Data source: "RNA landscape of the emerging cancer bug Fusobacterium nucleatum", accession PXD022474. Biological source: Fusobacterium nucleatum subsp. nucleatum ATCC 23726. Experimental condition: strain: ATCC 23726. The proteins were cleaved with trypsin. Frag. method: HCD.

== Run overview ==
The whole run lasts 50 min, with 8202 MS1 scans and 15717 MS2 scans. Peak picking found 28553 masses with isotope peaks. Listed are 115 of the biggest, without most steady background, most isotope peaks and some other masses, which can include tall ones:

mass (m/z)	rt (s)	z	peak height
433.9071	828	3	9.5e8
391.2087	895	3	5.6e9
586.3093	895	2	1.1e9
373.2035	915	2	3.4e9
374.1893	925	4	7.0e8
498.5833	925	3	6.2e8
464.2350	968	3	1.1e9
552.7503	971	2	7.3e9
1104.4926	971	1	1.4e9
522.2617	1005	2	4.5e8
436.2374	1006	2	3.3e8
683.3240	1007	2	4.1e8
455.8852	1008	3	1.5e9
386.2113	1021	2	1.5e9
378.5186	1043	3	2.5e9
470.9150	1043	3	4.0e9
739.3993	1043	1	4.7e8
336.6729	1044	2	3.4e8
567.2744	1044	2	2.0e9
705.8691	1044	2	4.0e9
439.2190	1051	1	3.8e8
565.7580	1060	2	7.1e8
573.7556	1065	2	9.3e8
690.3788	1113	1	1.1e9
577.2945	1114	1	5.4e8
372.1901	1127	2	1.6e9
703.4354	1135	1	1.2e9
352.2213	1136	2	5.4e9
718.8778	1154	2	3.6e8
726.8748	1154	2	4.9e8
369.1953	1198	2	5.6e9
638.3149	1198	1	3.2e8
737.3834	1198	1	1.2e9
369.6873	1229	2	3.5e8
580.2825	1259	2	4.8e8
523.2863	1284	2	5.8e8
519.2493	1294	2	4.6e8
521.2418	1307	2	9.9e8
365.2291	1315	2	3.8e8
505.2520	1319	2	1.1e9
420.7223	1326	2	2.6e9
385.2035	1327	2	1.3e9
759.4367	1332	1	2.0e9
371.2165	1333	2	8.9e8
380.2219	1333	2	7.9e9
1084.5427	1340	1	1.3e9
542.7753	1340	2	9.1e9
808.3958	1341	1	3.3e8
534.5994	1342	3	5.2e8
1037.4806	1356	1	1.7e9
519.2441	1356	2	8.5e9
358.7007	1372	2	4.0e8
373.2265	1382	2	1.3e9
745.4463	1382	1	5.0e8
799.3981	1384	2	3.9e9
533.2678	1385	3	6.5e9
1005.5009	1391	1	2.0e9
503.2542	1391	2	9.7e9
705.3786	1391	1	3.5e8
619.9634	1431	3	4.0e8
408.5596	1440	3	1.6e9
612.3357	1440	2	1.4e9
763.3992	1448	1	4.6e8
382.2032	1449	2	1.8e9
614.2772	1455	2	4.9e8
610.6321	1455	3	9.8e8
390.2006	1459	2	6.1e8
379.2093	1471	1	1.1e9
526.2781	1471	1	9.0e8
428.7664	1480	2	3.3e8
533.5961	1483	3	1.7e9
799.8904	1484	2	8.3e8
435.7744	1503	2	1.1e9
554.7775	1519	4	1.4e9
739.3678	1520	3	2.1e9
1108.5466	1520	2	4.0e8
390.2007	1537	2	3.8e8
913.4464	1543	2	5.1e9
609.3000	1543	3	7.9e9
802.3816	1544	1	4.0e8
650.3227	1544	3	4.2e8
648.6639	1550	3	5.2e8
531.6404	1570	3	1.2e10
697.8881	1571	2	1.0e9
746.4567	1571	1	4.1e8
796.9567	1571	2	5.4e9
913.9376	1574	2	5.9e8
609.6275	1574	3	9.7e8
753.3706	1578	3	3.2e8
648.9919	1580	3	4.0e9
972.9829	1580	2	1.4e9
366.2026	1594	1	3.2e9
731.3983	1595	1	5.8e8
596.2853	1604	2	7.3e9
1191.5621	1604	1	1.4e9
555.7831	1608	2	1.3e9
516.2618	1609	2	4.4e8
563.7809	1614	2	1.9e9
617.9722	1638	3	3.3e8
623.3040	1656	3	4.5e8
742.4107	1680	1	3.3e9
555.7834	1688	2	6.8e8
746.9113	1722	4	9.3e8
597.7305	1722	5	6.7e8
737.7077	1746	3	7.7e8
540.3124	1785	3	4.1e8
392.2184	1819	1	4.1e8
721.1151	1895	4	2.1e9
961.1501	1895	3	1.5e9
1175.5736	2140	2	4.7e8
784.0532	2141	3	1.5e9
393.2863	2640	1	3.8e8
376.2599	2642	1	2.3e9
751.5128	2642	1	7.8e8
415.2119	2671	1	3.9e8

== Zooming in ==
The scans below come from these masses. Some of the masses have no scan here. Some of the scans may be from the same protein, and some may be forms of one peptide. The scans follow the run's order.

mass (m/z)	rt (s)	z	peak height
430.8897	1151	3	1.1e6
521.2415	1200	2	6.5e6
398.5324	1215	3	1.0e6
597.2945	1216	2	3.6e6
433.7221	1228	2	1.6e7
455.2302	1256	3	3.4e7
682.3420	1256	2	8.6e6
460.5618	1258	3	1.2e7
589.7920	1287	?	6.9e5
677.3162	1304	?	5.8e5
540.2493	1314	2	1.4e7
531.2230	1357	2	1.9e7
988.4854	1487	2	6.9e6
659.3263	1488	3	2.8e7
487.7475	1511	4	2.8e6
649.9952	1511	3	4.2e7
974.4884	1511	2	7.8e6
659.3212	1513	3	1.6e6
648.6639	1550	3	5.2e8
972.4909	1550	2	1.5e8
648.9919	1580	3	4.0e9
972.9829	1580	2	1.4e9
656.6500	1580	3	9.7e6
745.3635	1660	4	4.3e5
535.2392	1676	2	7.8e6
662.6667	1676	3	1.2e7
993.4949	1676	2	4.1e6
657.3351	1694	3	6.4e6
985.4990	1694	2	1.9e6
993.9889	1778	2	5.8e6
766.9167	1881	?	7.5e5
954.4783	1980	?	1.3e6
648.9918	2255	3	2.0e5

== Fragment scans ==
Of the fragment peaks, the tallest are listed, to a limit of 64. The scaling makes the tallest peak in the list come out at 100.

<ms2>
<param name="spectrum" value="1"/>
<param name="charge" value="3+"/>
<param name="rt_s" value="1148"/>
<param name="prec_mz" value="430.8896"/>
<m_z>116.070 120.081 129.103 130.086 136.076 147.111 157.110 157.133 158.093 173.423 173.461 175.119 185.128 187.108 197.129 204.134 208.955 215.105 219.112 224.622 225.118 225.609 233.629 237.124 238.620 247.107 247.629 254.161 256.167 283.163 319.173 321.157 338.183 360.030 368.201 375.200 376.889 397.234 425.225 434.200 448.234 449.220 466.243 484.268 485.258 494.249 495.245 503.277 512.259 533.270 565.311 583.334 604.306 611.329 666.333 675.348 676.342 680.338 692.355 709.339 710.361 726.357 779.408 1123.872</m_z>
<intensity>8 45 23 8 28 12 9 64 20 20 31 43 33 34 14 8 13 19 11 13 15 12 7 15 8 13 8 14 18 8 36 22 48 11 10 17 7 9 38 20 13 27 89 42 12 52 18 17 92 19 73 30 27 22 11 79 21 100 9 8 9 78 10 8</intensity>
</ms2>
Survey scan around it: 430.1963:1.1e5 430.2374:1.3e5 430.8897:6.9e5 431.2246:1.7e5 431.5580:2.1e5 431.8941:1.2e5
Peak assignments:
mz,ion
175.119,y(1)
338.183,y(2)
466.243,y(3)
565.311,y(4)
283.163,y(4)^2
680.338,y(5)
779.408,y(6)
254.161,b(2)
368.201,b(3)
425.225,b(4)
512.259,b(5)
611.329,b(6)
726.357,b(7)
157.110,y(1)-H2O
158.093,y(1)-NH3
321.157,y(2)-NH3
448.234,y(3)-H2O
449.220,y(3)-NH3
494.249,b(5)-H2O
247.629,b(5)-H2O^2
397.234,a(4)
484.268,a(5)
583.334,a(6)
187.108,internal SV
215.105,internal VD
136.076,imm. Y
Leading candidate: RPNGSVDVQYR (almost certain)
Protein: Major outer membrane protein (HMPREF0397_1003, D5RCR8)

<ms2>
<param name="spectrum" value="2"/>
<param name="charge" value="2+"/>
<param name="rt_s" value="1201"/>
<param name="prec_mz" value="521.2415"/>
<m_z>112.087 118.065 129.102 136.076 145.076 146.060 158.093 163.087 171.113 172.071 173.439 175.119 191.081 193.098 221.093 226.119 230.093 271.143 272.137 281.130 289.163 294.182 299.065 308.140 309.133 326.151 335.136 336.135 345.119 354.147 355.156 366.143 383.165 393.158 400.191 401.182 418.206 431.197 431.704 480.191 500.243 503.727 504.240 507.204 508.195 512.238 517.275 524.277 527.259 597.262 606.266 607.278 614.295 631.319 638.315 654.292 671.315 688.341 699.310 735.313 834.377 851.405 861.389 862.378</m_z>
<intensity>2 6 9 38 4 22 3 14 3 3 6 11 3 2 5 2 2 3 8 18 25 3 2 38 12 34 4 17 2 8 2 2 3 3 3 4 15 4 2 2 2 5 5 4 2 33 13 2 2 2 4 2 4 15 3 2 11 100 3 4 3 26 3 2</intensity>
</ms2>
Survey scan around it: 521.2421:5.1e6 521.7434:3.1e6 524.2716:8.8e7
Peak assignments:
mz,ion
175.119,y(1)
289.163,y(2)
418.206,y(3)
517.275,y(4)
631.319,y(5)
688.341,y(6)
851.405,y(7)
354.147,b(2)
158.093,y(1)-NH3
272.137,y(2)-NH3
400.191,y(3)-H2O
401.182,y(3)-NH3
614.295,y(5)-NH3
671.315,y(6)-NH3
834.377,y(7)-NH3
336.135,b(2)-H2O
393.158,b(3)-H2O
507.204,b(4)-H2O
606.266,b(5)-H2O
735.313,b(6)-H2O
163.087,a(1)
326.151,a(2)
512.238,prec-H2O^2
172.071,internal GN
193.098,internal YG-CO
221.093,internal YG
271.143,internal GNV
335.136,internal YGN
112.087,imm. R-NH3
136.076,imm. Y
Leading candidate: W(kyn)YGNVENR (highly likely)
Protein: Major outer membrane protein (HMPREF0397_1003, D5RCR8)

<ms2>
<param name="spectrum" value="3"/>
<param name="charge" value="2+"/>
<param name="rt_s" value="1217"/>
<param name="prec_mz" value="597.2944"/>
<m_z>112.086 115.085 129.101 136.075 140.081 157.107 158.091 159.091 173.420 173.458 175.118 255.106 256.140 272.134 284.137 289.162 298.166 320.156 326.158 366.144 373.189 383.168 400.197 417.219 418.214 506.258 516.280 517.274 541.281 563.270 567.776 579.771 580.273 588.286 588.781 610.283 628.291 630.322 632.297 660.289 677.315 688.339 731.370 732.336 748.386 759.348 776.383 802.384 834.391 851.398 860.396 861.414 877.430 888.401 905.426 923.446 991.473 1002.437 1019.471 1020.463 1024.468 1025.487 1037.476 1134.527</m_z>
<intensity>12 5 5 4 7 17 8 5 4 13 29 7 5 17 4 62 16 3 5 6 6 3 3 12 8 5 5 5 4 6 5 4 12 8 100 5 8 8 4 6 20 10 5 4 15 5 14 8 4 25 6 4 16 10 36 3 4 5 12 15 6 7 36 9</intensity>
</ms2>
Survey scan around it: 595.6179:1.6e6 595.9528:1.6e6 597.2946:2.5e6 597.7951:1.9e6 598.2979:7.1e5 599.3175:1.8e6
Relative to scan 2, the neutral mass is about 152.11 Da heavier. Shared peaks include that scan's y(1), y(2), y(4), y(6) and y(7). Moved by the same mass: that scan's b(2) to 506.258 (b(3) here).
Peak assignments:
mz,ion
175.118,y(1)
289.162,y(2)
517.274,y(4)
688.339,y(6)
851.398,y(7)
1037.476,y(8)
506.258,b(3)
563.270,b(4)
677.315,b(5)
776.383,b(6)
905.426,b(7)
1019.471,b(8)
157.107,y(1)-H2O
158.091,y(1)-NH3
272.134,y(2)-NH3
400.197,y(3)-H2O
1020.463,y(8)-NH3
326.158,b(2)-NH3
660.289,b(5)-NH3
759.348,b(6)-NH3
888.401,b(7)-NH3
1002.437,b(8)-NH3
748.386,a(6)
877.430,a(7)
991.473,a(8)
588.286,prec-H2O^2
588.781,prec-NH3^2
112.086,imm. R-NH3
136.075,imm. Y
159.091,imm. W
Leading candidate: RWYGNVENR (almost certain)
Protein: Major outer membrane protein (HMPREF0397_1003, D5RCR8)

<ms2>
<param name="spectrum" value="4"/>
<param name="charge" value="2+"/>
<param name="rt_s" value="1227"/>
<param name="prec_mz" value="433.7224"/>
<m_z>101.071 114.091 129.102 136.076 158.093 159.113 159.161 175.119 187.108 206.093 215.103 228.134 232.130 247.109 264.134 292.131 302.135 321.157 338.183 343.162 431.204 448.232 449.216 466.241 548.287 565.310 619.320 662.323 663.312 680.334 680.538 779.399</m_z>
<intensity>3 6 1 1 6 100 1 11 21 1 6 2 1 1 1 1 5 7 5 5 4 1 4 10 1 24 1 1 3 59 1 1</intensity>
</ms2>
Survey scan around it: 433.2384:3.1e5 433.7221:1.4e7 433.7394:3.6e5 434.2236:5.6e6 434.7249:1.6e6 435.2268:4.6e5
Against scan 1, this peptide measures about 424.22 Da lighter. The peaks in common include scan 1's y(1), y(2), y(3), y(4), y(5) and y(6). Shifted by that mass: that scan's b(6) to 187.108 (b(2) here), b(7) to 302.135 (b(3) here).
Peak assignments:
mz,ion
175.119,y(1)
338.183,y(2)
466.241,y(3)
565.310,y(4)
680.334,y(5)
779.399,y(6)
187.108,b(2)
302.135,b(3)
158.093,y(1)-NH3
321.157,y(2)-NH3
448.232,y(3)-H2O
449.216,y(3)-NH3
548.287,y(4)-NH3
662.323,y(5)-H2O
663.312,y(5)-NH3
159.113,a(2)
215.103,internal VD
228.134,internal VQ
264.134,internal QY-CO
292.131,internal QY
343.162,internal DVQ
101.071,imm. Q
136.076,imm. Y
Leading candidate: SVDVQYR (almost certain)
Protein: Major outer membrane protein (HMPREF0397_1003, D5RCR8)

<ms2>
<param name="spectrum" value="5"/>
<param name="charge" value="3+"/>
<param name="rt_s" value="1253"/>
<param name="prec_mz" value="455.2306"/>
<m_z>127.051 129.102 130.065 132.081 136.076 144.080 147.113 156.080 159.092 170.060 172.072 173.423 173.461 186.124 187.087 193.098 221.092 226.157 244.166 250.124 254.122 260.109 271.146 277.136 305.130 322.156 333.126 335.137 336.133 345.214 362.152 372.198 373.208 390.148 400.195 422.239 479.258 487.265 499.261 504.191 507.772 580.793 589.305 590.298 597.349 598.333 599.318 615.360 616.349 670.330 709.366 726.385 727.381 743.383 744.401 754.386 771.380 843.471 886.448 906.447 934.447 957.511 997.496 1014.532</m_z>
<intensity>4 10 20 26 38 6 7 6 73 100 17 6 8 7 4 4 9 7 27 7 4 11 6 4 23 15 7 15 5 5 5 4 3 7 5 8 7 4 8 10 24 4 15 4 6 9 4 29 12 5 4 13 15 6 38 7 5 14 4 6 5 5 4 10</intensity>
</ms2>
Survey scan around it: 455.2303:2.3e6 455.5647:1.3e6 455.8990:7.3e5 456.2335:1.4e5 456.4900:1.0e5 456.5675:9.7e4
Peak assignments:
mz,ion
147.113,y(1)
244.166,y(2)
345.214,y(3)
615.360,y(5)
744.401,y(6)
843.471,y(7)
422.239,y(7)^2
957.511,y(8)
479.258,y(8)^2
1014.532,y(9)
507.772,y(9)^2
589.305,y(10)^2
129.102,y(1)-H2O
226.157,y(2)-H2O
597.349,y(5)-H2O
598.333,y(5)-NH3
726.385,y(6)-H2O
727.381,y(6)-NH3
499.261,y(9)-NH3^2
580.793,y(10)-NH3^2
504.191,b(4)-NH3
322.156,a(2)
172.072,internal GN
193.098,internal YG-CO
221.092,internal YG
335.137,internal YGN
372.198,internal NRT
400.195,internal ENR
136.076,imm. Y
159.092,imm. W
Leading candidate: WYGNVENRTPK (almost certain)
Protein: Major outer membrane protein (HMPREF0397_1003, D5RCR8)

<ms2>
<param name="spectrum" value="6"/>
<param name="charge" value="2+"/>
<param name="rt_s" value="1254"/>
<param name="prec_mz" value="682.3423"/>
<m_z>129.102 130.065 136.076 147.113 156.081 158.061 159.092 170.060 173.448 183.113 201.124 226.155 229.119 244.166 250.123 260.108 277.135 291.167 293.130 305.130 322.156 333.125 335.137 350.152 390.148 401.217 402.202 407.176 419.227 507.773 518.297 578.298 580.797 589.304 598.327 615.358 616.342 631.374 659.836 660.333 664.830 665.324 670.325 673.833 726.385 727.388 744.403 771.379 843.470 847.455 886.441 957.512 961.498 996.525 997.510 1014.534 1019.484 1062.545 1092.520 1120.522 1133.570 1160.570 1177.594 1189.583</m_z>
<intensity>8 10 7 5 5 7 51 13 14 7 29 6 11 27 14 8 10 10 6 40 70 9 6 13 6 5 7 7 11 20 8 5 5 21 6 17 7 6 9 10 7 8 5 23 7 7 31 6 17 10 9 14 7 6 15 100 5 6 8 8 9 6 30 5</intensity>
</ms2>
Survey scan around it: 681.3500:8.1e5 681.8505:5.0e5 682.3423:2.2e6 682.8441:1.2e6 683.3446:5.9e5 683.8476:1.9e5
Same neutral mass as scan 5, at another charge and at about the same time. The peaks in common include that scan's y(2), y(5), y(6), y(7), y(8), y(9), y(9)^2 and y(10)^2.
Peak assignments:
mz,ion
147.113,y(1)
244.166,y(2)
615.358,y(5)
744.403,y(6)
843.470,y(7)
957.512,y(8)
1014.534,y(9)
507.773,y(9)^2
1177.594,y(10)
589.304,y(10)^2
350.152,b(2)
407.176,b(3)
1019.484,b(8)
1120.522,b(9)
129.102,y(1)-H2O
226.155,y(2)-H2O
598.327,y(5)-NH3
726.385,y(6)-H2O
996.525,y(9)-H2O
997.510,y(9)-NH3
1160.570,y(10)-NH3
580.797,y(10)-NH3^2
322.156,a(2)
1092.520,a(9)
673.833,prec-NH3^2
201.124,internal VE-CO
229.119,internal VE
335.137,internal YGN
136.076,imm. Y
159.092,imm. W
Leading candidate: WYGNVENRTPK (almost certain)
Protein: Major outer membrane protein (HMPREF0397_1003, D5RCR8)

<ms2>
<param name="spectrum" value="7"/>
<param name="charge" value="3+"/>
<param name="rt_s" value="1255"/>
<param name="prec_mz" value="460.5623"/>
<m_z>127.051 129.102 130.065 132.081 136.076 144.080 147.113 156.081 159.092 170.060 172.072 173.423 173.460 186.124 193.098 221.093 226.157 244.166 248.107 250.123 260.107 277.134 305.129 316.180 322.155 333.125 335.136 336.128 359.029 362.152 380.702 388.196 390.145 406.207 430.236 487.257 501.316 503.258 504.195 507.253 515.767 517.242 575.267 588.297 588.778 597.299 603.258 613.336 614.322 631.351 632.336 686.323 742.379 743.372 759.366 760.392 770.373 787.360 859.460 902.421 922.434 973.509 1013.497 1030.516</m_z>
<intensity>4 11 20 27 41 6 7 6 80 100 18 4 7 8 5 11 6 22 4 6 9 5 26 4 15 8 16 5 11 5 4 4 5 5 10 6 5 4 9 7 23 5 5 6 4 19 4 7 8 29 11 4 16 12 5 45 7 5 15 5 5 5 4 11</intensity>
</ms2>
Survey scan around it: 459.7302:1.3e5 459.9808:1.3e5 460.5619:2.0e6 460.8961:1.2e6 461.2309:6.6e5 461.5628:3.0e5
Peak assignments: no assignments
Leading candidate: not identified

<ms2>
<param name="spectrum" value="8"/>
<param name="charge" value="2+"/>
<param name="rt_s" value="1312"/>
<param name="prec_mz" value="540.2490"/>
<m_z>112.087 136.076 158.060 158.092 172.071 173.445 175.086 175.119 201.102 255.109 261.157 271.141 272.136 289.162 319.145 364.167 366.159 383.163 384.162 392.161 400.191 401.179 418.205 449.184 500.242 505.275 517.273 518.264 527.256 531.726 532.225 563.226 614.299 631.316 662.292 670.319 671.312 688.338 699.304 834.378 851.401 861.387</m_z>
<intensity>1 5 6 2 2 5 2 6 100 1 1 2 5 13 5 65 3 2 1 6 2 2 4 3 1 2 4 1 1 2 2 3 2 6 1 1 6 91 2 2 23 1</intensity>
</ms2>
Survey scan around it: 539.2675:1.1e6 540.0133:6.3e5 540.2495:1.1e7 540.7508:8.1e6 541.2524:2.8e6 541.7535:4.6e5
Compared with scan 2, this peptide measures about 38.02 Da heavier. The peaks in common include that scan's y(1), y(2), y(3), y(4), y(5), y(6) and y(7). Moved by the same mass: scan 2's b(2) to 392.161.
Peak assignments:
mz,ion
175.119,y(1)
289.162,y(2)
418.205,y(3)
517.273,y(4)
631.316,y(5)
688.338,y(6)
851.401,y(7)
392.161,b(2)
449.184,b(3)
563.226,b(4)
662.292,b(5)
158.092,y(1)-NH3
272.136,y(2)-NH3
400.191,y(3)-H2O
401.179,y(3)-NH3
500.242,y(4)-NH3
671.312,y(6)-NH3
834.378,y(7)-NH3
201.102,a(1)
364.167,a(2)
172.071,internal GN
271.141,internal GNV
112.087,imm. R-NH3
136.076,imm. Y
Leading candidate: (ac)-WYGNVENR (highly likely)
Protein: Major outer membrane protein (HMPREF0397_1003, D5RCR8)

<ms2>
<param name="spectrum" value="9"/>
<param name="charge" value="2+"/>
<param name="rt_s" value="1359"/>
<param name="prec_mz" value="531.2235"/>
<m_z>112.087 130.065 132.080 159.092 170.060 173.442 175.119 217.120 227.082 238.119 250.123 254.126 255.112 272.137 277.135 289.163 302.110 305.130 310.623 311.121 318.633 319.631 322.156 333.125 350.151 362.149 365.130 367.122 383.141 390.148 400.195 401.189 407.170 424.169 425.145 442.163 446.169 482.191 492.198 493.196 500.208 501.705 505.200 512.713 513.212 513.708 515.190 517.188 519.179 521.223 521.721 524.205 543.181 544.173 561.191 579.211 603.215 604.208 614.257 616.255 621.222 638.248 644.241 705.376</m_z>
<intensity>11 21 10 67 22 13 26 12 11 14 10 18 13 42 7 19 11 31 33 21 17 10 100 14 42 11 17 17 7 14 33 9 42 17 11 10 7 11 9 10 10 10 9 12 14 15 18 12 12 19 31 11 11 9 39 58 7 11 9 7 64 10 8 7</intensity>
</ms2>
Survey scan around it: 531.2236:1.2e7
Relative to scan 6, the neutral mass is about 302.24 Da lighter. Recurring here: scan 6's b(2) and b(3). Shifted by that mass: scan 6's y(6) to 442.163 (y(3) here).
Peak assignments:
mz,ion
175.119,y(1)
289.163,y(2)
442.163,y(3)
350.151,b(2)
407.170,b(3)
272.137,y(2)-NH3
524.205,y(4)-NH3
638.248,y(5)-NH3
319.631,y(5)-NH3^2
322.156,a(2)
367.122,internal NVE(al)
112.087,imm. R-NH3
159.092,imm. W
Leading candidate: WYGNVENR, carrying an aluminium ion in place of three protons (+23.958 Da) at an undetermined site (highly likely)
Protein: Major outer membrane protein (HMPREF0397_1003, D5RCR8)

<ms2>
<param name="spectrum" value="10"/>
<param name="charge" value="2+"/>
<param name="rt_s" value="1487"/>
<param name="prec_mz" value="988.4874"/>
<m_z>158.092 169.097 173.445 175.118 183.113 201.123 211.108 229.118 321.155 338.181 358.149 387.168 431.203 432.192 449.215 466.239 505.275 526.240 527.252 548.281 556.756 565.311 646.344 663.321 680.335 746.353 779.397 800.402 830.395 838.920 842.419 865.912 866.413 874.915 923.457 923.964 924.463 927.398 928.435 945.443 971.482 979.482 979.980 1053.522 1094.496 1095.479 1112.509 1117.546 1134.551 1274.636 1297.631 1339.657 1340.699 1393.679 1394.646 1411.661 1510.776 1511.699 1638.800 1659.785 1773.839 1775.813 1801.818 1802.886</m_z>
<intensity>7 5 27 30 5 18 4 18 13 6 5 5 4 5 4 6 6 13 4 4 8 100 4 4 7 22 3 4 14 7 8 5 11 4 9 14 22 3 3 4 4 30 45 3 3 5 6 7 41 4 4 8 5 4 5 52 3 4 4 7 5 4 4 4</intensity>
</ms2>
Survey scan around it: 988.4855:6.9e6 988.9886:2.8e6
Compared with scan 1, the neutral mass is about 685.31 Da heavier. The peaks in common include that scan's y(1), y(2), y(3), y(4), y(5) and y(6). Moved by the same mass: that scan's b(3) to 1053.522 (b(9) here), b(7) to 1411.661 (b(13) here).
Peak assignments:
mz,ion
175.118,y(1)
338.181,y(2)
466.239,y(3)
565.311,y(4)
680.335,y(5)
779.397,y(6)
923.457,y(8)
1134.551,y(10)
838.920,y(14)^2
923.964,y(16)^2
229.118,b(2)
842.419,b(7)
1053.522,b(9)
527.252,b(9)^2
1411.661,b(13)
1638.800,b(15)
1801.818,b(16)
158.092,y(1)-NH3
321.155,y(2)-NH3
449.215,y(3)-NH3
548.281,y(4)-NH3
663.321,y(5)-NH3
1117.546,y(10)-NH3
746.353,y(12)-NH3^2
1659.785,y(14)-NH3
830.395,y(14)-NH3^2
865.912,y(15)-NH3^2
211.108,b(2)-H2O
1394.646,b(13)-NH3
201.123,a(2)
979.482,prec-H2O^2
979.980,prec-NH3^2
169.097,internal AP
387.168,internal PAW(diox)
924.463,y(16)^2 isotope
Leading candidate: EVAPAW(diox)RPNGSVDVQYR (highly likely)
Protein: Major outer membrane protein (HMPREF0397_1003, D5RCR8)

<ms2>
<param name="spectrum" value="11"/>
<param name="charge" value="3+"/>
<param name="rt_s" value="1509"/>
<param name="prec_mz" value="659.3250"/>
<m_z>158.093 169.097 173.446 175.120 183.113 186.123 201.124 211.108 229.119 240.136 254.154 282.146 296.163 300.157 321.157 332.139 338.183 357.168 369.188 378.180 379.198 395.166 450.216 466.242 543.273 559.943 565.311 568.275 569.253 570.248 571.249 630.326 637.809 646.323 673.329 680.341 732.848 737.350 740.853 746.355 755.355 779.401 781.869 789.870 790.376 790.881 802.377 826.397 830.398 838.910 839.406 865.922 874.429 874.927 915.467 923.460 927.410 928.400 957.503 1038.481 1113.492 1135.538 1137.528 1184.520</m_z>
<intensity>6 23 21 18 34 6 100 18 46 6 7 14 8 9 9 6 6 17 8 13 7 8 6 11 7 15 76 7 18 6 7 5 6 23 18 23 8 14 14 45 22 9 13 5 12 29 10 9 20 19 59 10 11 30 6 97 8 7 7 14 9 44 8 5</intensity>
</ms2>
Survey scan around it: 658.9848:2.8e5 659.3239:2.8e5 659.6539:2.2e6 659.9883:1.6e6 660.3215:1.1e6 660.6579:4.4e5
The same neutral mass as scan 10, at another charge and at about the same time. The peaks in common include scan 10's y(1), y(2), y(3), y(4), y(5), y(6), y(8) and y(14)^2.
Peak assignments:
mz,ion
175.120,y(1)
338.183,y(2)
466.242,y(3)
565.311,y(4)
680.341,y(5)
779.401,y(6)
923.460,y(8)
838.910,y(14)^2
874.429,y(15)^2
229.119,b(2)
300.157,b(3)
158.093,y(1)-NH3
321.157,y(2)-NH3
746.355,y(12)-NH3^2
781.869,y(13)-NH3^2
830.398,y(14)-NH3^2
865.922,y(15)-NH3^2
211.108,b(2)-H2O
282.146,b(3)-H2O
379.198,b(4)-H2O
201.124,a(2)
169.097,internal AP
240.136,internal APA
543.273,internal PAW(diox)R
Leading candidate: EVAPAW(diox)RPNGSVDVQYR (highly likely)
Protein: Major outer membrane protein (HMPREF0397_1003, D5RCR8)

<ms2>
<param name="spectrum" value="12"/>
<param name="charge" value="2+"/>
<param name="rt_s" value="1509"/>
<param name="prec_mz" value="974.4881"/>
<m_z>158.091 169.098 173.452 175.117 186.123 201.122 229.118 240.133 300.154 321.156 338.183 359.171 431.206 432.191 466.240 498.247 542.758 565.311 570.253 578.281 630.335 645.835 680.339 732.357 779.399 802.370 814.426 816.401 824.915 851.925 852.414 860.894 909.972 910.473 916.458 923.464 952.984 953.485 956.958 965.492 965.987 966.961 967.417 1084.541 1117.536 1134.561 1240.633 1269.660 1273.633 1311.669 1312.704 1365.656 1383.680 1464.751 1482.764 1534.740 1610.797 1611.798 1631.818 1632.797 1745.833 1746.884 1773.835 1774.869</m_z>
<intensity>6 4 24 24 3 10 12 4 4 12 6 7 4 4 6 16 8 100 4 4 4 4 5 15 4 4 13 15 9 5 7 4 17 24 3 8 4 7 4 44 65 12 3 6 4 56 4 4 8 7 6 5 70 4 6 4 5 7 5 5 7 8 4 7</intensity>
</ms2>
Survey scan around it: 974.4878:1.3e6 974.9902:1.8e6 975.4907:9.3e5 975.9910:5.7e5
Against scan 11, this peptide measures about 27.99 Da lighter. Recurring here: scan 11's b(3), y(1), y(2), y(3), y(4), y(5), y(6) and y(8). Moved by the same mass, divided by the ion's charge: scan 11's y(14)^2 to 824.915.
Peak assignments:
mz,ion
175.117,y(1)
338.183,y(2)
466.240,y(3)
565.311,y(4)
680.339,y(5)
779.399,y(6)
923.464,y(8)
1134.561,y(10)
645.835,y(11)^2
824.915,y(14)^2
909.972,y(16)^2
229.118,b(2)
300.154,b(3)
814.426,b(7)
1383.680,b(13)
1610.797,b(15)
1773.835,b(16)
158.091,y(1)-NH3
321.156,y(2)-NH3
1117.536,y(10)-NH3
1273.633,y(11)-NH3
732.357,y(12)-NH3^2
1534.740,y(13)-NH3
1631.818,y(14)-NH3
816.401,y(14)-NH3^2
851.925,y(15)-NH3^2
1365.656,b(13)-H2O
1464.751,b(14)-H2O
201.122,a(2)
965.492,prec-H2O^2
965.987,prec-NH3^2
169.098,internal AP
240.133,internal APA
359.171,internal PAW(kyn)
570.253,internal PNGSVD
910.473,y(16)^2 isotope
1611.798,b(15) isotope
Leading candidate: EVAPAW(kyn)RPNGSVDVQYR (highly likely)
Protein: Major outer membrane protein (HMPREF0397_1003, D5RCR8)

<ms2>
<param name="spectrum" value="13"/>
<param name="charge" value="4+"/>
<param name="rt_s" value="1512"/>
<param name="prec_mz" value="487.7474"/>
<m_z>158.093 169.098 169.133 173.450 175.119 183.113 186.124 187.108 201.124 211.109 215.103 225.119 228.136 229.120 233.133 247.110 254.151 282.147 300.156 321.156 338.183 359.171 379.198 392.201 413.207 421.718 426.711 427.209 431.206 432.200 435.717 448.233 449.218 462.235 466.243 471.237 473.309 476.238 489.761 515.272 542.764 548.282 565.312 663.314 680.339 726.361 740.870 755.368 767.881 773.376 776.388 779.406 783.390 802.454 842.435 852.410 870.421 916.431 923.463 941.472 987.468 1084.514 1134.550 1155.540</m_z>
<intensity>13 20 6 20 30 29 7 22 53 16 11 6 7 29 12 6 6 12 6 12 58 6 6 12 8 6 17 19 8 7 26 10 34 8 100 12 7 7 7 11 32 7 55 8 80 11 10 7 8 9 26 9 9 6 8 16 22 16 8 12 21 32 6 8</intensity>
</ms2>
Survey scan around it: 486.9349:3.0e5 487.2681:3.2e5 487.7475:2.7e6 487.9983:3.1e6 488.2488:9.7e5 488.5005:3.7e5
The same neutral mass as scan 12, at another charge and at about the same time. Shared peaks include that scan's y(1), y(2), y(3), y(4), y(5), y(6), y(8) and y(10).
Peak assignments:
mz,ion
175.119,y(1)
338.183,y(2)
466.243,y(3)
565.312,y(4)
680.339,y(5)
779.406,y(6)
923.463,y(8)
462.235,y(8)^2
1134.550,y(10)
740.870,y(12)^2
776.388,y(13)^2
229.120,b(2)
300.156,b(3)
158.093,y(1)-NH3
321.156,y(2)-NH3
448.233,y(3)-H2O
449.218,y(3)-NH3
548.282,y(4)-NH3
663.314,y(5)-NH3
767.881,y(13)-NH3^2
211.109,b(2)-H2O
282.147,b(3)-H2O
379.198,b(4)-H2O
201.124,a(2)
169.098,internal AP
187.108,internal SV
215.103,internal VD
228.136,internal VQ
359.171,internal PAW(kyn)
515.272,internal PAW(kyn)R
Leading candidate: EVAPAW(kyn)RPNGSVDVQYR (highly likely)
Protein: Major outer membrane protein (HMPREF0397_1003, D5RCR8)

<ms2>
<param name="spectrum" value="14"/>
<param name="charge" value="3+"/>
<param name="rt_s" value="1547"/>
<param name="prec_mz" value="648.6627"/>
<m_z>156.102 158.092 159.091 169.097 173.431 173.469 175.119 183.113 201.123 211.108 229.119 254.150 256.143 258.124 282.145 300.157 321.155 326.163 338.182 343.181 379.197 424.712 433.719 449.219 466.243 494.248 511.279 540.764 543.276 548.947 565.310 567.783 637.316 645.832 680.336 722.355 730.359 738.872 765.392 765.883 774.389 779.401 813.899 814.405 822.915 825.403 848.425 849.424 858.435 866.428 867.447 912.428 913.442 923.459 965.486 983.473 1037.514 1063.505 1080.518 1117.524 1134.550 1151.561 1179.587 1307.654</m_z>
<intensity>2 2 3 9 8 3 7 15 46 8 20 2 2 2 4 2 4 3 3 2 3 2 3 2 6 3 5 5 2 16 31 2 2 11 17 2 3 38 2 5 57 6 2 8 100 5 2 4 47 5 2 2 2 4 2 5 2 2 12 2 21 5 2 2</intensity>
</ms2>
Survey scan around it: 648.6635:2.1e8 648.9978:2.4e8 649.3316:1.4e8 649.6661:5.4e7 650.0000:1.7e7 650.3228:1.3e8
Relative to scan 13, the neutral mass is about 3.99 Da lighter. The peaks in common include scan 13's y(1), y(2), y(3), y(4), y(5), y(6), y(8) and y(10). Shifted by that mass, divided by the ion's charge: that scan's y(12)^2 to 738.872, y(13)^2 to 774.389.
Peak assignments:
mz,ion
175.119,y(1)
338.182,y(2)
466.243,y(3)
565.310,y(4)
680.336,y(5)
779.401,y(6)
433.719,y(7)^2
923.459,y(8)
1134.550,y(10)
567.783,y(10)^2
645.832,y(11)^2
738.872,y(12)^2
774.389,y(13)^2
822.915,y(14)^2
548.947,y(14)^3
858.435,y(15)^2
229.119,b(2)
300.157,b(3)
158.092,y(1)-NH3
321.155,y(2)-NH3
449.219,y(3)-NH3
848.425,y(7)-H2O
1117.524,y(10)-NH3
637.316,y(11)-NH3^2
730.359,y(12)-NH3^2
765.392,y(13)-H2O^2
765.883,y(13)-NH3^2
814.405,y(14)-NH3^2
211.108,b(2)-H2O
282.145,b(3)-H2O
379.197,b(4)-H2O
201.123,a(2)
169.097,internal AP
258.124,internal AW
511.279,internal PAWR
159.091,imm. W
Leading candidate: EVAPAWRPNGSVDVQYR (almost certain)
Protein: Major outer membrane protein (HMPREF0397_1003, D5RCR8)

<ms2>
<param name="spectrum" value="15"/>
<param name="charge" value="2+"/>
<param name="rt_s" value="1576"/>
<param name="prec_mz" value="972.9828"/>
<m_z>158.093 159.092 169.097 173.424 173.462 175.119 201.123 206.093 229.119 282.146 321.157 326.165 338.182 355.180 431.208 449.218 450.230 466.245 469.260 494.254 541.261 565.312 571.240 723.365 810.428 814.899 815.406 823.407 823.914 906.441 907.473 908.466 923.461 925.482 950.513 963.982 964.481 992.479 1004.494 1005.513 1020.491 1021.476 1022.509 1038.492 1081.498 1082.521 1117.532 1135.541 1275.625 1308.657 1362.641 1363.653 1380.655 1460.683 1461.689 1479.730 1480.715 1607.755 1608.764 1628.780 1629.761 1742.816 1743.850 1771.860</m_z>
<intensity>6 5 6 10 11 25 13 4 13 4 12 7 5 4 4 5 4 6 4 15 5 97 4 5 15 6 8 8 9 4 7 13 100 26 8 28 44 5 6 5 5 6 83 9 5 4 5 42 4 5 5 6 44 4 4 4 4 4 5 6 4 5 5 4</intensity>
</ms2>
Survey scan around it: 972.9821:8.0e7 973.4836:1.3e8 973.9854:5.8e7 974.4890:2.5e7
Compared with scan 14, the neutral mass is about 0.98 Da heavier. Recurring here: scan 14's b(2), y(1), y(2), y(3), y(4) and y(8). Shifted by that mass, divided by the ion's charge: scan 14's y(10) to 1135.541, y(14)^2 to 823.407.
Peak assignments:
mz,ion
175.119,y(1)
338.182,y(2)
466.245,y(3)
565.312,y(4)
923.461,y(8)
1038.492,y(9)
1135.541,y(10)
823.407,y(14)^2
908.466,y(16)^2
229.119,b(2)
810.428,b(7)
907.473,b(8)
1022.509,b(9)
1380.655,b(13)
1479.730,b(14)
158.093,y(1)-NH3
321.157,y(2)-NH3
449.218,y(3)-NH3
906.441,y(8)-NH3
1020.491,y(9)-H2O
1021.476,y(9)-NH3
1117.532,y(10)-H2O
1460.683,y(12)-NH3
1628.780,y(14)-NH3
814.899,y(14)-NH3^2
282.146,b(3)-H2O
450.230,b(5)-H2O
1004.494,b(9)-H2O
1362.641,b(13)-H2O
201.123,a(2)
963.982,prec-H2O^2
964.481,prec-NH3^2
169.097,internal AP
355.180,internal PAW
571.240,internal PN(deam)GSVD
159.092,imm. W
815.406,y(14)-NH3^2 isotope
823.914,y(14)^2 isotope
1363.653,b(13)-H2O isotope
1461.689,y(12)-NH3 isotope
Leading candidate: EVAPAWRPN(deam)GSVDVQYR (almost certain)
Protein: Major outer membrane protein (HMPREF0397_1003, D5RCR8)

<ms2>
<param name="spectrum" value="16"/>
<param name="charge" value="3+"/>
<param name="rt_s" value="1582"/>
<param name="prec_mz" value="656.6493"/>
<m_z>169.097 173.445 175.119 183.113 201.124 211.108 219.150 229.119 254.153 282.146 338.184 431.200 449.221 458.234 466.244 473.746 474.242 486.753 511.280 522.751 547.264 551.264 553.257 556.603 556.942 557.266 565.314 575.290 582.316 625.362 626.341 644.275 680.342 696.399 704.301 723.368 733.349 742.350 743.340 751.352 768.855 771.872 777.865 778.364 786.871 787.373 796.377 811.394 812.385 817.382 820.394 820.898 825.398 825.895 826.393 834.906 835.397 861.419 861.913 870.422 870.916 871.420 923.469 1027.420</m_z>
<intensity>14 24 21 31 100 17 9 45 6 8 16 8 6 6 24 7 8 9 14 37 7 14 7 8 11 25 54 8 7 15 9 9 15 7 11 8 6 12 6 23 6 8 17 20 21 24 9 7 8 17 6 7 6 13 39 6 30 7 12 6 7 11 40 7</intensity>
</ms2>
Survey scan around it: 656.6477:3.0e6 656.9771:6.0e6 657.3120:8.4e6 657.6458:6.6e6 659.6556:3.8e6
Peak assignments:
mz,ion
175.119,y(1)
338.184,y(2)
466.244,y(3)
565.314,y(4)
704.301,y(5)
834.906,y(14)^2
870.422,y(15)^2
229.119,b(2)
449.221,y(3)-NH3
742.350,y(12)-NH3^2
777.865,y(13)-NH3^2
825.895,y(14)-H2O^2
826.393,y(14)-NH3^2
861.419,y(15)-H2O^2
861.913,y(15)-NH3^2
211.108,b(2)-H2O
282.146,b(3)-H2O
743.340,b(14)-NH3^2
201.124,a(2)
169.097,internal AP
511.280,internal PAWR
778.364,y(13)-NH3^2 isotope
870.916,y(15)^2 isotope
871.420,y(15)^2 2nd isotope
Leading candidate: EVAPAWRPNGSVDVQYR with an aluminium ion in place of three protons (+23.958 Da); the site is not settled (about even)
Protein: Major outer membrane protein (HMPREF0397_1003, D5RCR8), if the peptide is right

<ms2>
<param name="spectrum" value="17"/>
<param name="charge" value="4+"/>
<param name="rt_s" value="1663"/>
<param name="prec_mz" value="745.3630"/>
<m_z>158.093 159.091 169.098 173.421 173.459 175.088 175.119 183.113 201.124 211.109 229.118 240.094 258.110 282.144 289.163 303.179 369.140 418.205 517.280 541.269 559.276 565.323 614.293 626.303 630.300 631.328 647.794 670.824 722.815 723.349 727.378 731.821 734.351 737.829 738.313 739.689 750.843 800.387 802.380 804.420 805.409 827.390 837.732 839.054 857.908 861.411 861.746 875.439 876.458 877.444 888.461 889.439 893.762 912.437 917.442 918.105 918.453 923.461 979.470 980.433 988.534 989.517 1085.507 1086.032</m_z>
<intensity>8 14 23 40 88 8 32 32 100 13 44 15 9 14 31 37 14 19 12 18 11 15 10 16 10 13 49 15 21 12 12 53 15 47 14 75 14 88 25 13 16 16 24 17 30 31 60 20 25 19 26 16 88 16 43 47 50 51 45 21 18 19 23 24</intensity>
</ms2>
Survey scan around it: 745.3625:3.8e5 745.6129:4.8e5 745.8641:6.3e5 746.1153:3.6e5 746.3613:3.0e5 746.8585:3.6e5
Relative to scan 14, this peptide measures about 1034.46 Da heavier. Shared peaks include scan 14's b(2) and y(1). Moved by the same mass, divided by the ion's charge: that scan's y(14)^3 to 893.762 (y(22)^3 here).
Peak assignments:
mz,ion
175.119,y(1)
289.163,y(2)
418.205,y(3)
517.280,y(4)
631.328,y(5)
750.843,y(11)^2
800.387,y(12)^2
857.908,y(13)^2
979.470,y(16)^2
837.732,y(20)^3
861.411,y(21)^3
893.762,y(22)^3
917.442,y(23)^3
229.118,b(2)
158.093,y(1)-NH3
614.293,y(5)-NH3
211.109,b(2)-H2O
282.144,b(3)-H2O
201.124,a(2)
159.091,imm. W
861.746,y(21)^3 isotope
Leading candidate: EVAPAWRPNGSVDVQYRW(ox)YGNVENR (more likely than not)
Protein: Major outer membrane protein (HMPREF0397_1003, D5RCR8), if the peptide is right

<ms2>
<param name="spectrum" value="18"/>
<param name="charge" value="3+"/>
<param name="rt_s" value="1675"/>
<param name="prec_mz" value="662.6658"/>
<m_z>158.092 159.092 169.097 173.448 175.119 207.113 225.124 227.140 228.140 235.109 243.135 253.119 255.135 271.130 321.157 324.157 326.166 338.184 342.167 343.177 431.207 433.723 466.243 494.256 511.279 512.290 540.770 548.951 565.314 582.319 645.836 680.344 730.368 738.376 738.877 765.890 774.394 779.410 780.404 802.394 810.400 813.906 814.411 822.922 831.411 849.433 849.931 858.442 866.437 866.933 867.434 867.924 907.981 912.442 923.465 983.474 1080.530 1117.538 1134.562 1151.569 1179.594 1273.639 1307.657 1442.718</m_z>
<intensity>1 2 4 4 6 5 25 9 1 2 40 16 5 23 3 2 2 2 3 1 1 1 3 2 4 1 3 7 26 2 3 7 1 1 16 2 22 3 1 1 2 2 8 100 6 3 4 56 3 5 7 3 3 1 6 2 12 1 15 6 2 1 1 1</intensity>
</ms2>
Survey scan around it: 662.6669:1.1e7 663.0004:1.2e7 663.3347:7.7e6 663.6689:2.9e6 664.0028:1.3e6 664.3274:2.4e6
Against scan 14, this peptide measures about 42.01 Da heavier. Recurring here: that scan's y(8), y(10), y(11)^2, y(12)^2, y(13)^2, y(14)^2, y(14)^3 and y(15)^2. Moved by the same mass: scan 14's b(2) to 271.130, b(3) to 342.167.
Peak assignments:
mz,ion
175.119,y(1)
338.184,y(2)
466.243,y(3)
565.314,y(4)
680.344,y(5)
779.410,y(6)
866.437,y(7)
433.723,y(7)^2
923.465,y(8)
1134.562,y(10)
645.836,y(11)^2
738.877,y(12)^2
774.394,y(13)^2
822.922,y(14)^2
548.951,y(14)^3
858.442,y(15)^2
907.981,y(16)^2
271.130,b(2)
342.167,b(3)
158.092,y(1)-NH3
321.157,y(2)-NH3
1117.538,y(10)-NH3
1273.639,y(11)-NH3
730.368,y(12)-NH3^2
765.890,y(13)-NH3^2
814.411,y(14)-NH3^2
849.433,y(15)-H2O^2
849.931,y(15)-NH3^2
253.119,b(2)-H2O
324.157,b(3)-H2O
243.135,a(2)
169.097,internal AP
511.279,internal PAWR
159.092,imm. W
Leading candidate: (ac)-EVAPAWRPNGSVDVQYR (highly likely)
Protein: Major outer membrane protein (HMPREF0397_1003, D5RCR8)

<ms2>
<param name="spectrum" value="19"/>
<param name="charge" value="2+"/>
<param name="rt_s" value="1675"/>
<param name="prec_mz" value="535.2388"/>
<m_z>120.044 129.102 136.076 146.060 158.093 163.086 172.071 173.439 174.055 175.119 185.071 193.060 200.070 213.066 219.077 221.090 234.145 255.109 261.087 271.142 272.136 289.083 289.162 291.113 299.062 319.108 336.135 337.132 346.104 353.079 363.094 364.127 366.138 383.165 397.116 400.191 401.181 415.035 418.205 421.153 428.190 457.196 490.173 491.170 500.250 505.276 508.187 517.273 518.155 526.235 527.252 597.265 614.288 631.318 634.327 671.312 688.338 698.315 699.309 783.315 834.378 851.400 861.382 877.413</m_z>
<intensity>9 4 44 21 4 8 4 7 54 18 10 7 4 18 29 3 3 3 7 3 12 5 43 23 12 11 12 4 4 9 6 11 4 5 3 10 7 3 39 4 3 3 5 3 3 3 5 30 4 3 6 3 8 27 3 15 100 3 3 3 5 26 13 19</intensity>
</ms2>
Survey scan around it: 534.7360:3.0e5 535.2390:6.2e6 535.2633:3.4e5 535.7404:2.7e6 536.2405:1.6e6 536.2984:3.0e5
Against scan 8, the neutral mass is about 10.02 Da lighter. Recurring here: scan 8's y(1), y(2), y(3), y(4), y(5), y(6) and y(7).
Peak assignments:
mz,ion
175.119,y(1)
289.162,y(2)
418.205,y(3)
517.273,y(4)
631.318,y(5)
688.338,y(6)
851.400,y(7)
158.093,y(1)-NH3
272.136,y(2)-NH3
400.191,y(3)-H2O
401.181,y(3)-NH3
500.250,y(4)-NH3
614.288,y(5)-NH3
671.312,y(6)-NH3
834.378,y(7)-NH3
364.127,b(2)-H2O
421.153,b(3)-H2O
526.235,prec-H2O^2
172.071,internal GN
221.090,internal YG
271.142,internal GNV
136.076,imm. Y
Leading candidate: W(diox)YGNVENR (highly likely)
Protein: Major outer membrane protein (HMPREF0397_1003, D5RCR8)

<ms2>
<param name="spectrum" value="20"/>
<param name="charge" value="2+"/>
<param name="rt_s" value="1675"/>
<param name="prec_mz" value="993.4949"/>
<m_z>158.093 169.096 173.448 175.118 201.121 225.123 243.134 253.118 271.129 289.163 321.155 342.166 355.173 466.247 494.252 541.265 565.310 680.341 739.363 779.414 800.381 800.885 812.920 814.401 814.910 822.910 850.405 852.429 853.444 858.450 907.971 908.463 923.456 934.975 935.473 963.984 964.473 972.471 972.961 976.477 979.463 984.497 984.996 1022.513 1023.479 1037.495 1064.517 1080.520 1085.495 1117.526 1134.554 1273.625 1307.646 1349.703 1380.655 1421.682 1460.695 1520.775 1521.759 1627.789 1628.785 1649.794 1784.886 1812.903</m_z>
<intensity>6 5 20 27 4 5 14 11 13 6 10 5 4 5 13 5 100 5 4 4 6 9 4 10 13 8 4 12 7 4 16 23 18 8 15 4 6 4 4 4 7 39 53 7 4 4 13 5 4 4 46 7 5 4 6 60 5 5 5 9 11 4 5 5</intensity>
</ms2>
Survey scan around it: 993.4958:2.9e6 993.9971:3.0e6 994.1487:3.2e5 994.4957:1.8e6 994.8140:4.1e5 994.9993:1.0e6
The same neutral mass as scan 18, in a different charge state and at about the same time. Recurring here: scan 18's y(4), y(5), y(6), y(8), y(10), y(14)^2, y(15)^2 and y(16)^2.
Peak assignments:
mz,ion
175.118,y(1)
466.247,y(3)
565.310,y(4)
680.341,y(5)
779.414,y(6)
923.456,y(8)
1037.495,y(9)
1134.554,y(10)
822.910,y(14)^2
858.450,y(15)^2
907.971,y(16)^2
271.129,b(2)
342.166,b(3)
852.429,b(7)
1421.682,b(13)
1520.775,b(14)
158.093,y(1)-NH3
321.155,y(2)-NH3
1117.526,y(10)-NH3
1273.625,y(11)-NH3
1627.789,y(14)-NH3
814.401,y(14)-NH3^2
253.118,b(2)-H2O
243.134,a(2)
984.497,prec-H2O^2
984.996,prec-NH3^2
169.096,internal AP
814.910,y(14)-NH3^2 isotope
1628.785,y(14)-NH3 isotope
Leading candidate: (ac)-EVAPAWRPNGSVDVQYR (highly likely)
Protein: Major outer membrane protein (HMPREF0397_1003, D5RCR8)

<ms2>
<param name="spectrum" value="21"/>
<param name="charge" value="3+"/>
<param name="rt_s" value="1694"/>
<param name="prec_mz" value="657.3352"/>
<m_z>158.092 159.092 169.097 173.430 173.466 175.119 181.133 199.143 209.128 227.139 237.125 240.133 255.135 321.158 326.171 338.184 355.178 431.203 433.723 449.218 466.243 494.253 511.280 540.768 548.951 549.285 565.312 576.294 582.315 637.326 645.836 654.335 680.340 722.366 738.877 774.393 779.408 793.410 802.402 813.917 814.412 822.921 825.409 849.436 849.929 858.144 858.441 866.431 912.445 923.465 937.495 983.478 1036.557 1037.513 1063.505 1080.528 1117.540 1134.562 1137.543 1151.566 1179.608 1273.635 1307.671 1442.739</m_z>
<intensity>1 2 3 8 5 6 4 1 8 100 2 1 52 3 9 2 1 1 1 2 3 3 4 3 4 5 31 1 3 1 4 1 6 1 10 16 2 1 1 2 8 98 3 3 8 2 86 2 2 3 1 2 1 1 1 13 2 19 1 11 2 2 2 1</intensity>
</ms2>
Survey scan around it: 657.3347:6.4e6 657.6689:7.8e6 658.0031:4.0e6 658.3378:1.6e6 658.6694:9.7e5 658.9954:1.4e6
Against scan 14, the neutral mass is about 26.02 Da heavier. Shared peaks include that scan's y(7)^2, y(8), y(10), y(12)^2, y(13)^2, y(14)^2, y(14)^3 and y(15)^2. Moved by the same mass: scan 14's b(2) to 255.135, b(3) to 326.171.
Peak assignments:
mz,ion
175.119,y(1)
338.184,y(2)
466.243,y(3)
565.312,y(4)
779.408,y(6)
866.431,y(7)
433.723,y(7)^2
923.465,y(8)
1037.513,y(9)
1134.562,y(10)
738.877,y(12)^2
774.393,y(13)^2
822.921,y(14)^2
548.951,y(14)^3
858.441,y(15)^2
255.135,b(2)
326.171,b(3)
680.340,b(6)
645.836,b(12)^2
158.092,y(1)-NH3
321.158,y(2)-NH3
449.218,y(3)-NH3
1117.540,y(10)-NH3
813.917,y(14)-H2O^2
814.412,y(14)-NH3^2
849.436,y(15)-H2O^2
849.929,y(15)-NH3^2
237.125,b(2)-H2O
1273.635,b(12)-NH3
637.326,b(12)-NH3^2
227.139,a(2)
169.097,internal AP
240.133,internal APA
355.178,internal PAW
511.280,internal PAWR
159.092,imm. W
549.285,y(14)^3 isotope
Leading candidate: (+26)-EVAPAWRPNGSVDVQYR (highly likely)
Protein: Major outer membrane protein (HMPREF0397_1003, D5RCR8)

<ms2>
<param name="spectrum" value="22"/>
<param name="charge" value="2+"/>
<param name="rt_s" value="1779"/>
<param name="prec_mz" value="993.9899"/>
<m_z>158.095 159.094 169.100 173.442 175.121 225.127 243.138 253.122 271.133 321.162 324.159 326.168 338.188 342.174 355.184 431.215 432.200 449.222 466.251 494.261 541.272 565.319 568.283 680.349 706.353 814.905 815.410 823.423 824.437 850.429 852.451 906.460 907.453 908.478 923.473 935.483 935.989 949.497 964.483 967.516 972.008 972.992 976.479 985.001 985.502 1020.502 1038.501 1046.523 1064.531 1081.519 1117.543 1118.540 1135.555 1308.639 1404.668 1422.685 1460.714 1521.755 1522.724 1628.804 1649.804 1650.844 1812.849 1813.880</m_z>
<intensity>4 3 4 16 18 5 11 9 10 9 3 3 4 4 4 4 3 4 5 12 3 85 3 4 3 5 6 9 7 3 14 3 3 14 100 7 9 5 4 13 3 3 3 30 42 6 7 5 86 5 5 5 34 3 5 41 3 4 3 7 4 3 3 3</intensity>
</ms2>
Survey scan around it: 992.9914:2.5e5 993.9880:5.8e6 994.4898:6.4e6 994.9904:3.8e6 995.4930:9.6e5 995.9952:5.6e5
Peak assignments: no assignments
Leading candidate: not identified

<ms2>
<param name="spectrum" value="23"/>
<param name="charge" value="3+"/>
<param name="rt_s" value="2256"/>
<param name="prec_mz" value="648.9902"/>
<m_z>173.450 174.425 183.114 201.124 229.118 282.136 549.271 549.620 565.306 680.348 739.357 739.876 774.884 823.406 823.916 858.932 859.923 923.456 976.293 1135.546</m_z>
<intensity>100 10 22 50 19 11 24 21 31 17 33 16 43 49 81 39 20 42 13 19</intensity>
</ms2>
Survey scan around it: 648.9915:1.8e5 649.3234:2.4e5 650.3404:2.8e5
The same neutral mass as scan 15, at another charge, but 11 min later. Shared peaks include that scan's b(2), y(4), y(8), y(10) and y(14)^2.
Peak assignments:
mz,ion
565.306,y(4)
680.348,y(5)
923.456,y(8)
1135.546,y(10)
739.357,y(12)^2
774.884,y(13)^2
823.406,y(14)^2
549.271,y(14)^3
858.932,y(15)^2
229.118,b(2)
201.124,a(2)
Leading candidate: EVAPAWRPN(deam)GSVDVQYR (almost certain)
Protein: Major outer membrane protein (HMPREF0397_1003, D5RCR8)

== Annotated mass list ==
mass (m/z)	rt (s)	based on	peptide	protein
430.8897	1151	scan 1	RPNGSVDVQYR	Major outer membrane protein (D5RCR8)
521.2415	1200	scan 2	W(kyn)YGNVENR	Major outer membrane protein (D5RCR8)
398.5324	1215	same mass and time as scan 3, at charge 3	RWYGNVENR	Major outer membrane protein (D5RCR8)
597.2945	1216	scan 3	RWYGNVENR	Major outer membrane protein (D5RCR8)
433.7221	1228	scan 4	SVDVQYR	Major outer membrane protein (D5RCR8)
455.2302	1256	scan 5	WYGNVENRTPK	Major outer membrane protein (D5RCR8)
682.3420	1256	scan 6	WYGNVENRTPK	Major outer membrane protein (D5RCR8)
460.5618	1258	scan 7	unknown	-
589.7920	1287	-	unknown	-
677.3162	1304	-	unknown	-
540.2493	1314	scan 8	(ac)-WYGNVENR	Major outer membrane protein (D5RCR8)
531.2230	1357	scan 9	WYGNVENR and an aluminium ion in place of three protons (+23.958 Da), position not fixed by the fragments	Major outer membrane protein (D5RCR8)
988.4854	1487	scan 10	EVAPAW(diox)RPNGSVDVQYR	Major outer membrane protein (D5RCR8)
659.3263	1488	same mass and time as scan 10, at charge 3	EVAPAW(diox)RPNGSVDVQYR	Major outer membrane protein (D5RCR8)
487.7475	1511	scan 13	EVAPAW(kyn)RPNGSVDVQYR	Major outer membrane protein (D5RCR8)
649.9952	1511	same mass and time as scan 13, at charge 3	EVAPAW(kyn)RPNGSVDVQYR	Major outer membrane protein (D5RCR8)
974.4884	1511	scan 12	EVAPAW(kyn)RPNGSVDVQYR	Major outer membrane protein (D5RCR8)
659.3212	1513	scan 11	EVAPAW(diox)RPNGSVDVQYR	Major outer membrane protein (D5RCR8)
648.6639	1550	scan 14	EVAPAWRPNGSVDVQYR	Major outer membrane protein (D5RCR8)
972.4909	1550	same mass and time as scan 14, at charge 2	EVAPAWRPNGSVDVQYR	Major outer membrane protein (D5RCR8)
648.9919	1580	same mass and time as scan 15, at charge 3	EVAPAWRPN(deam)GSVDVQYR	Major outer membrane protein (D5RCR8)
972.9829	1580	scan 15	EVAPAWRPN(deam)GSVDVQYR	Major outer membrane protein (D5RCR8)
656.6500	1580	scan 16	EVAPAWRPNGSVDVQYR plus an aluminium ion in place of three protons (+23.958 Da), site not determined (only a guess)	Major outer membrane protein (D5RCR8), if the peptide is right
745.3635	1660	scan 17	EVAPAWRPNGSVDVQYRW(ox)YGNVENR (uncertain)	Major outer membrane protein (D5RCR8), if the peptide is right
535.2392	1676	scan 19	W(diox)YGNVENR	Major outer membrane protein (D5RCR8)
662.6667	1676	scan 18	(ac)-EVAPAWRPNGSVDVQYR	Major outer membrane protein (D5RCR8)
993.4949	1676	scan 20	(ac)-EVAPAWRPNGSVDVQYR	Major outer membrane protein (D5RCR8)
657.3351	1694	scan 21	(+26)-EVAPAWRPNGSVDVQYR	Major outer membrane protein (D5RCR8)
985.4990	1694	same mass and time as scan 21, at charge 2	(+26)-EVAPAWRPNGSVDVQYR	Major outer membrane protein (D5RCR8)
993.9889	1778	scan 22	unknown	-
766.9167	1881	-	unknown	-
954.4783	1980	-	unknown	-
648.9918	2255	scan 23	EVAPAWRPN(deam)GSVDVQYR	Major outer membrane protein (D5RCR8)

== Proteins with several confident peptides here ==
- Scans 1, 2, 3, 4, 5, 6, 8, 9, 10, 11, 12, 13, 14, 15, 18, 19, 20, 21 and 23: 6 peptides of Major outer membrane protein (HMPREF0397_1003, D5RCR8). These scans cover residues 49-76 of its 368 residues. Scans 16 and 17 may belong here too.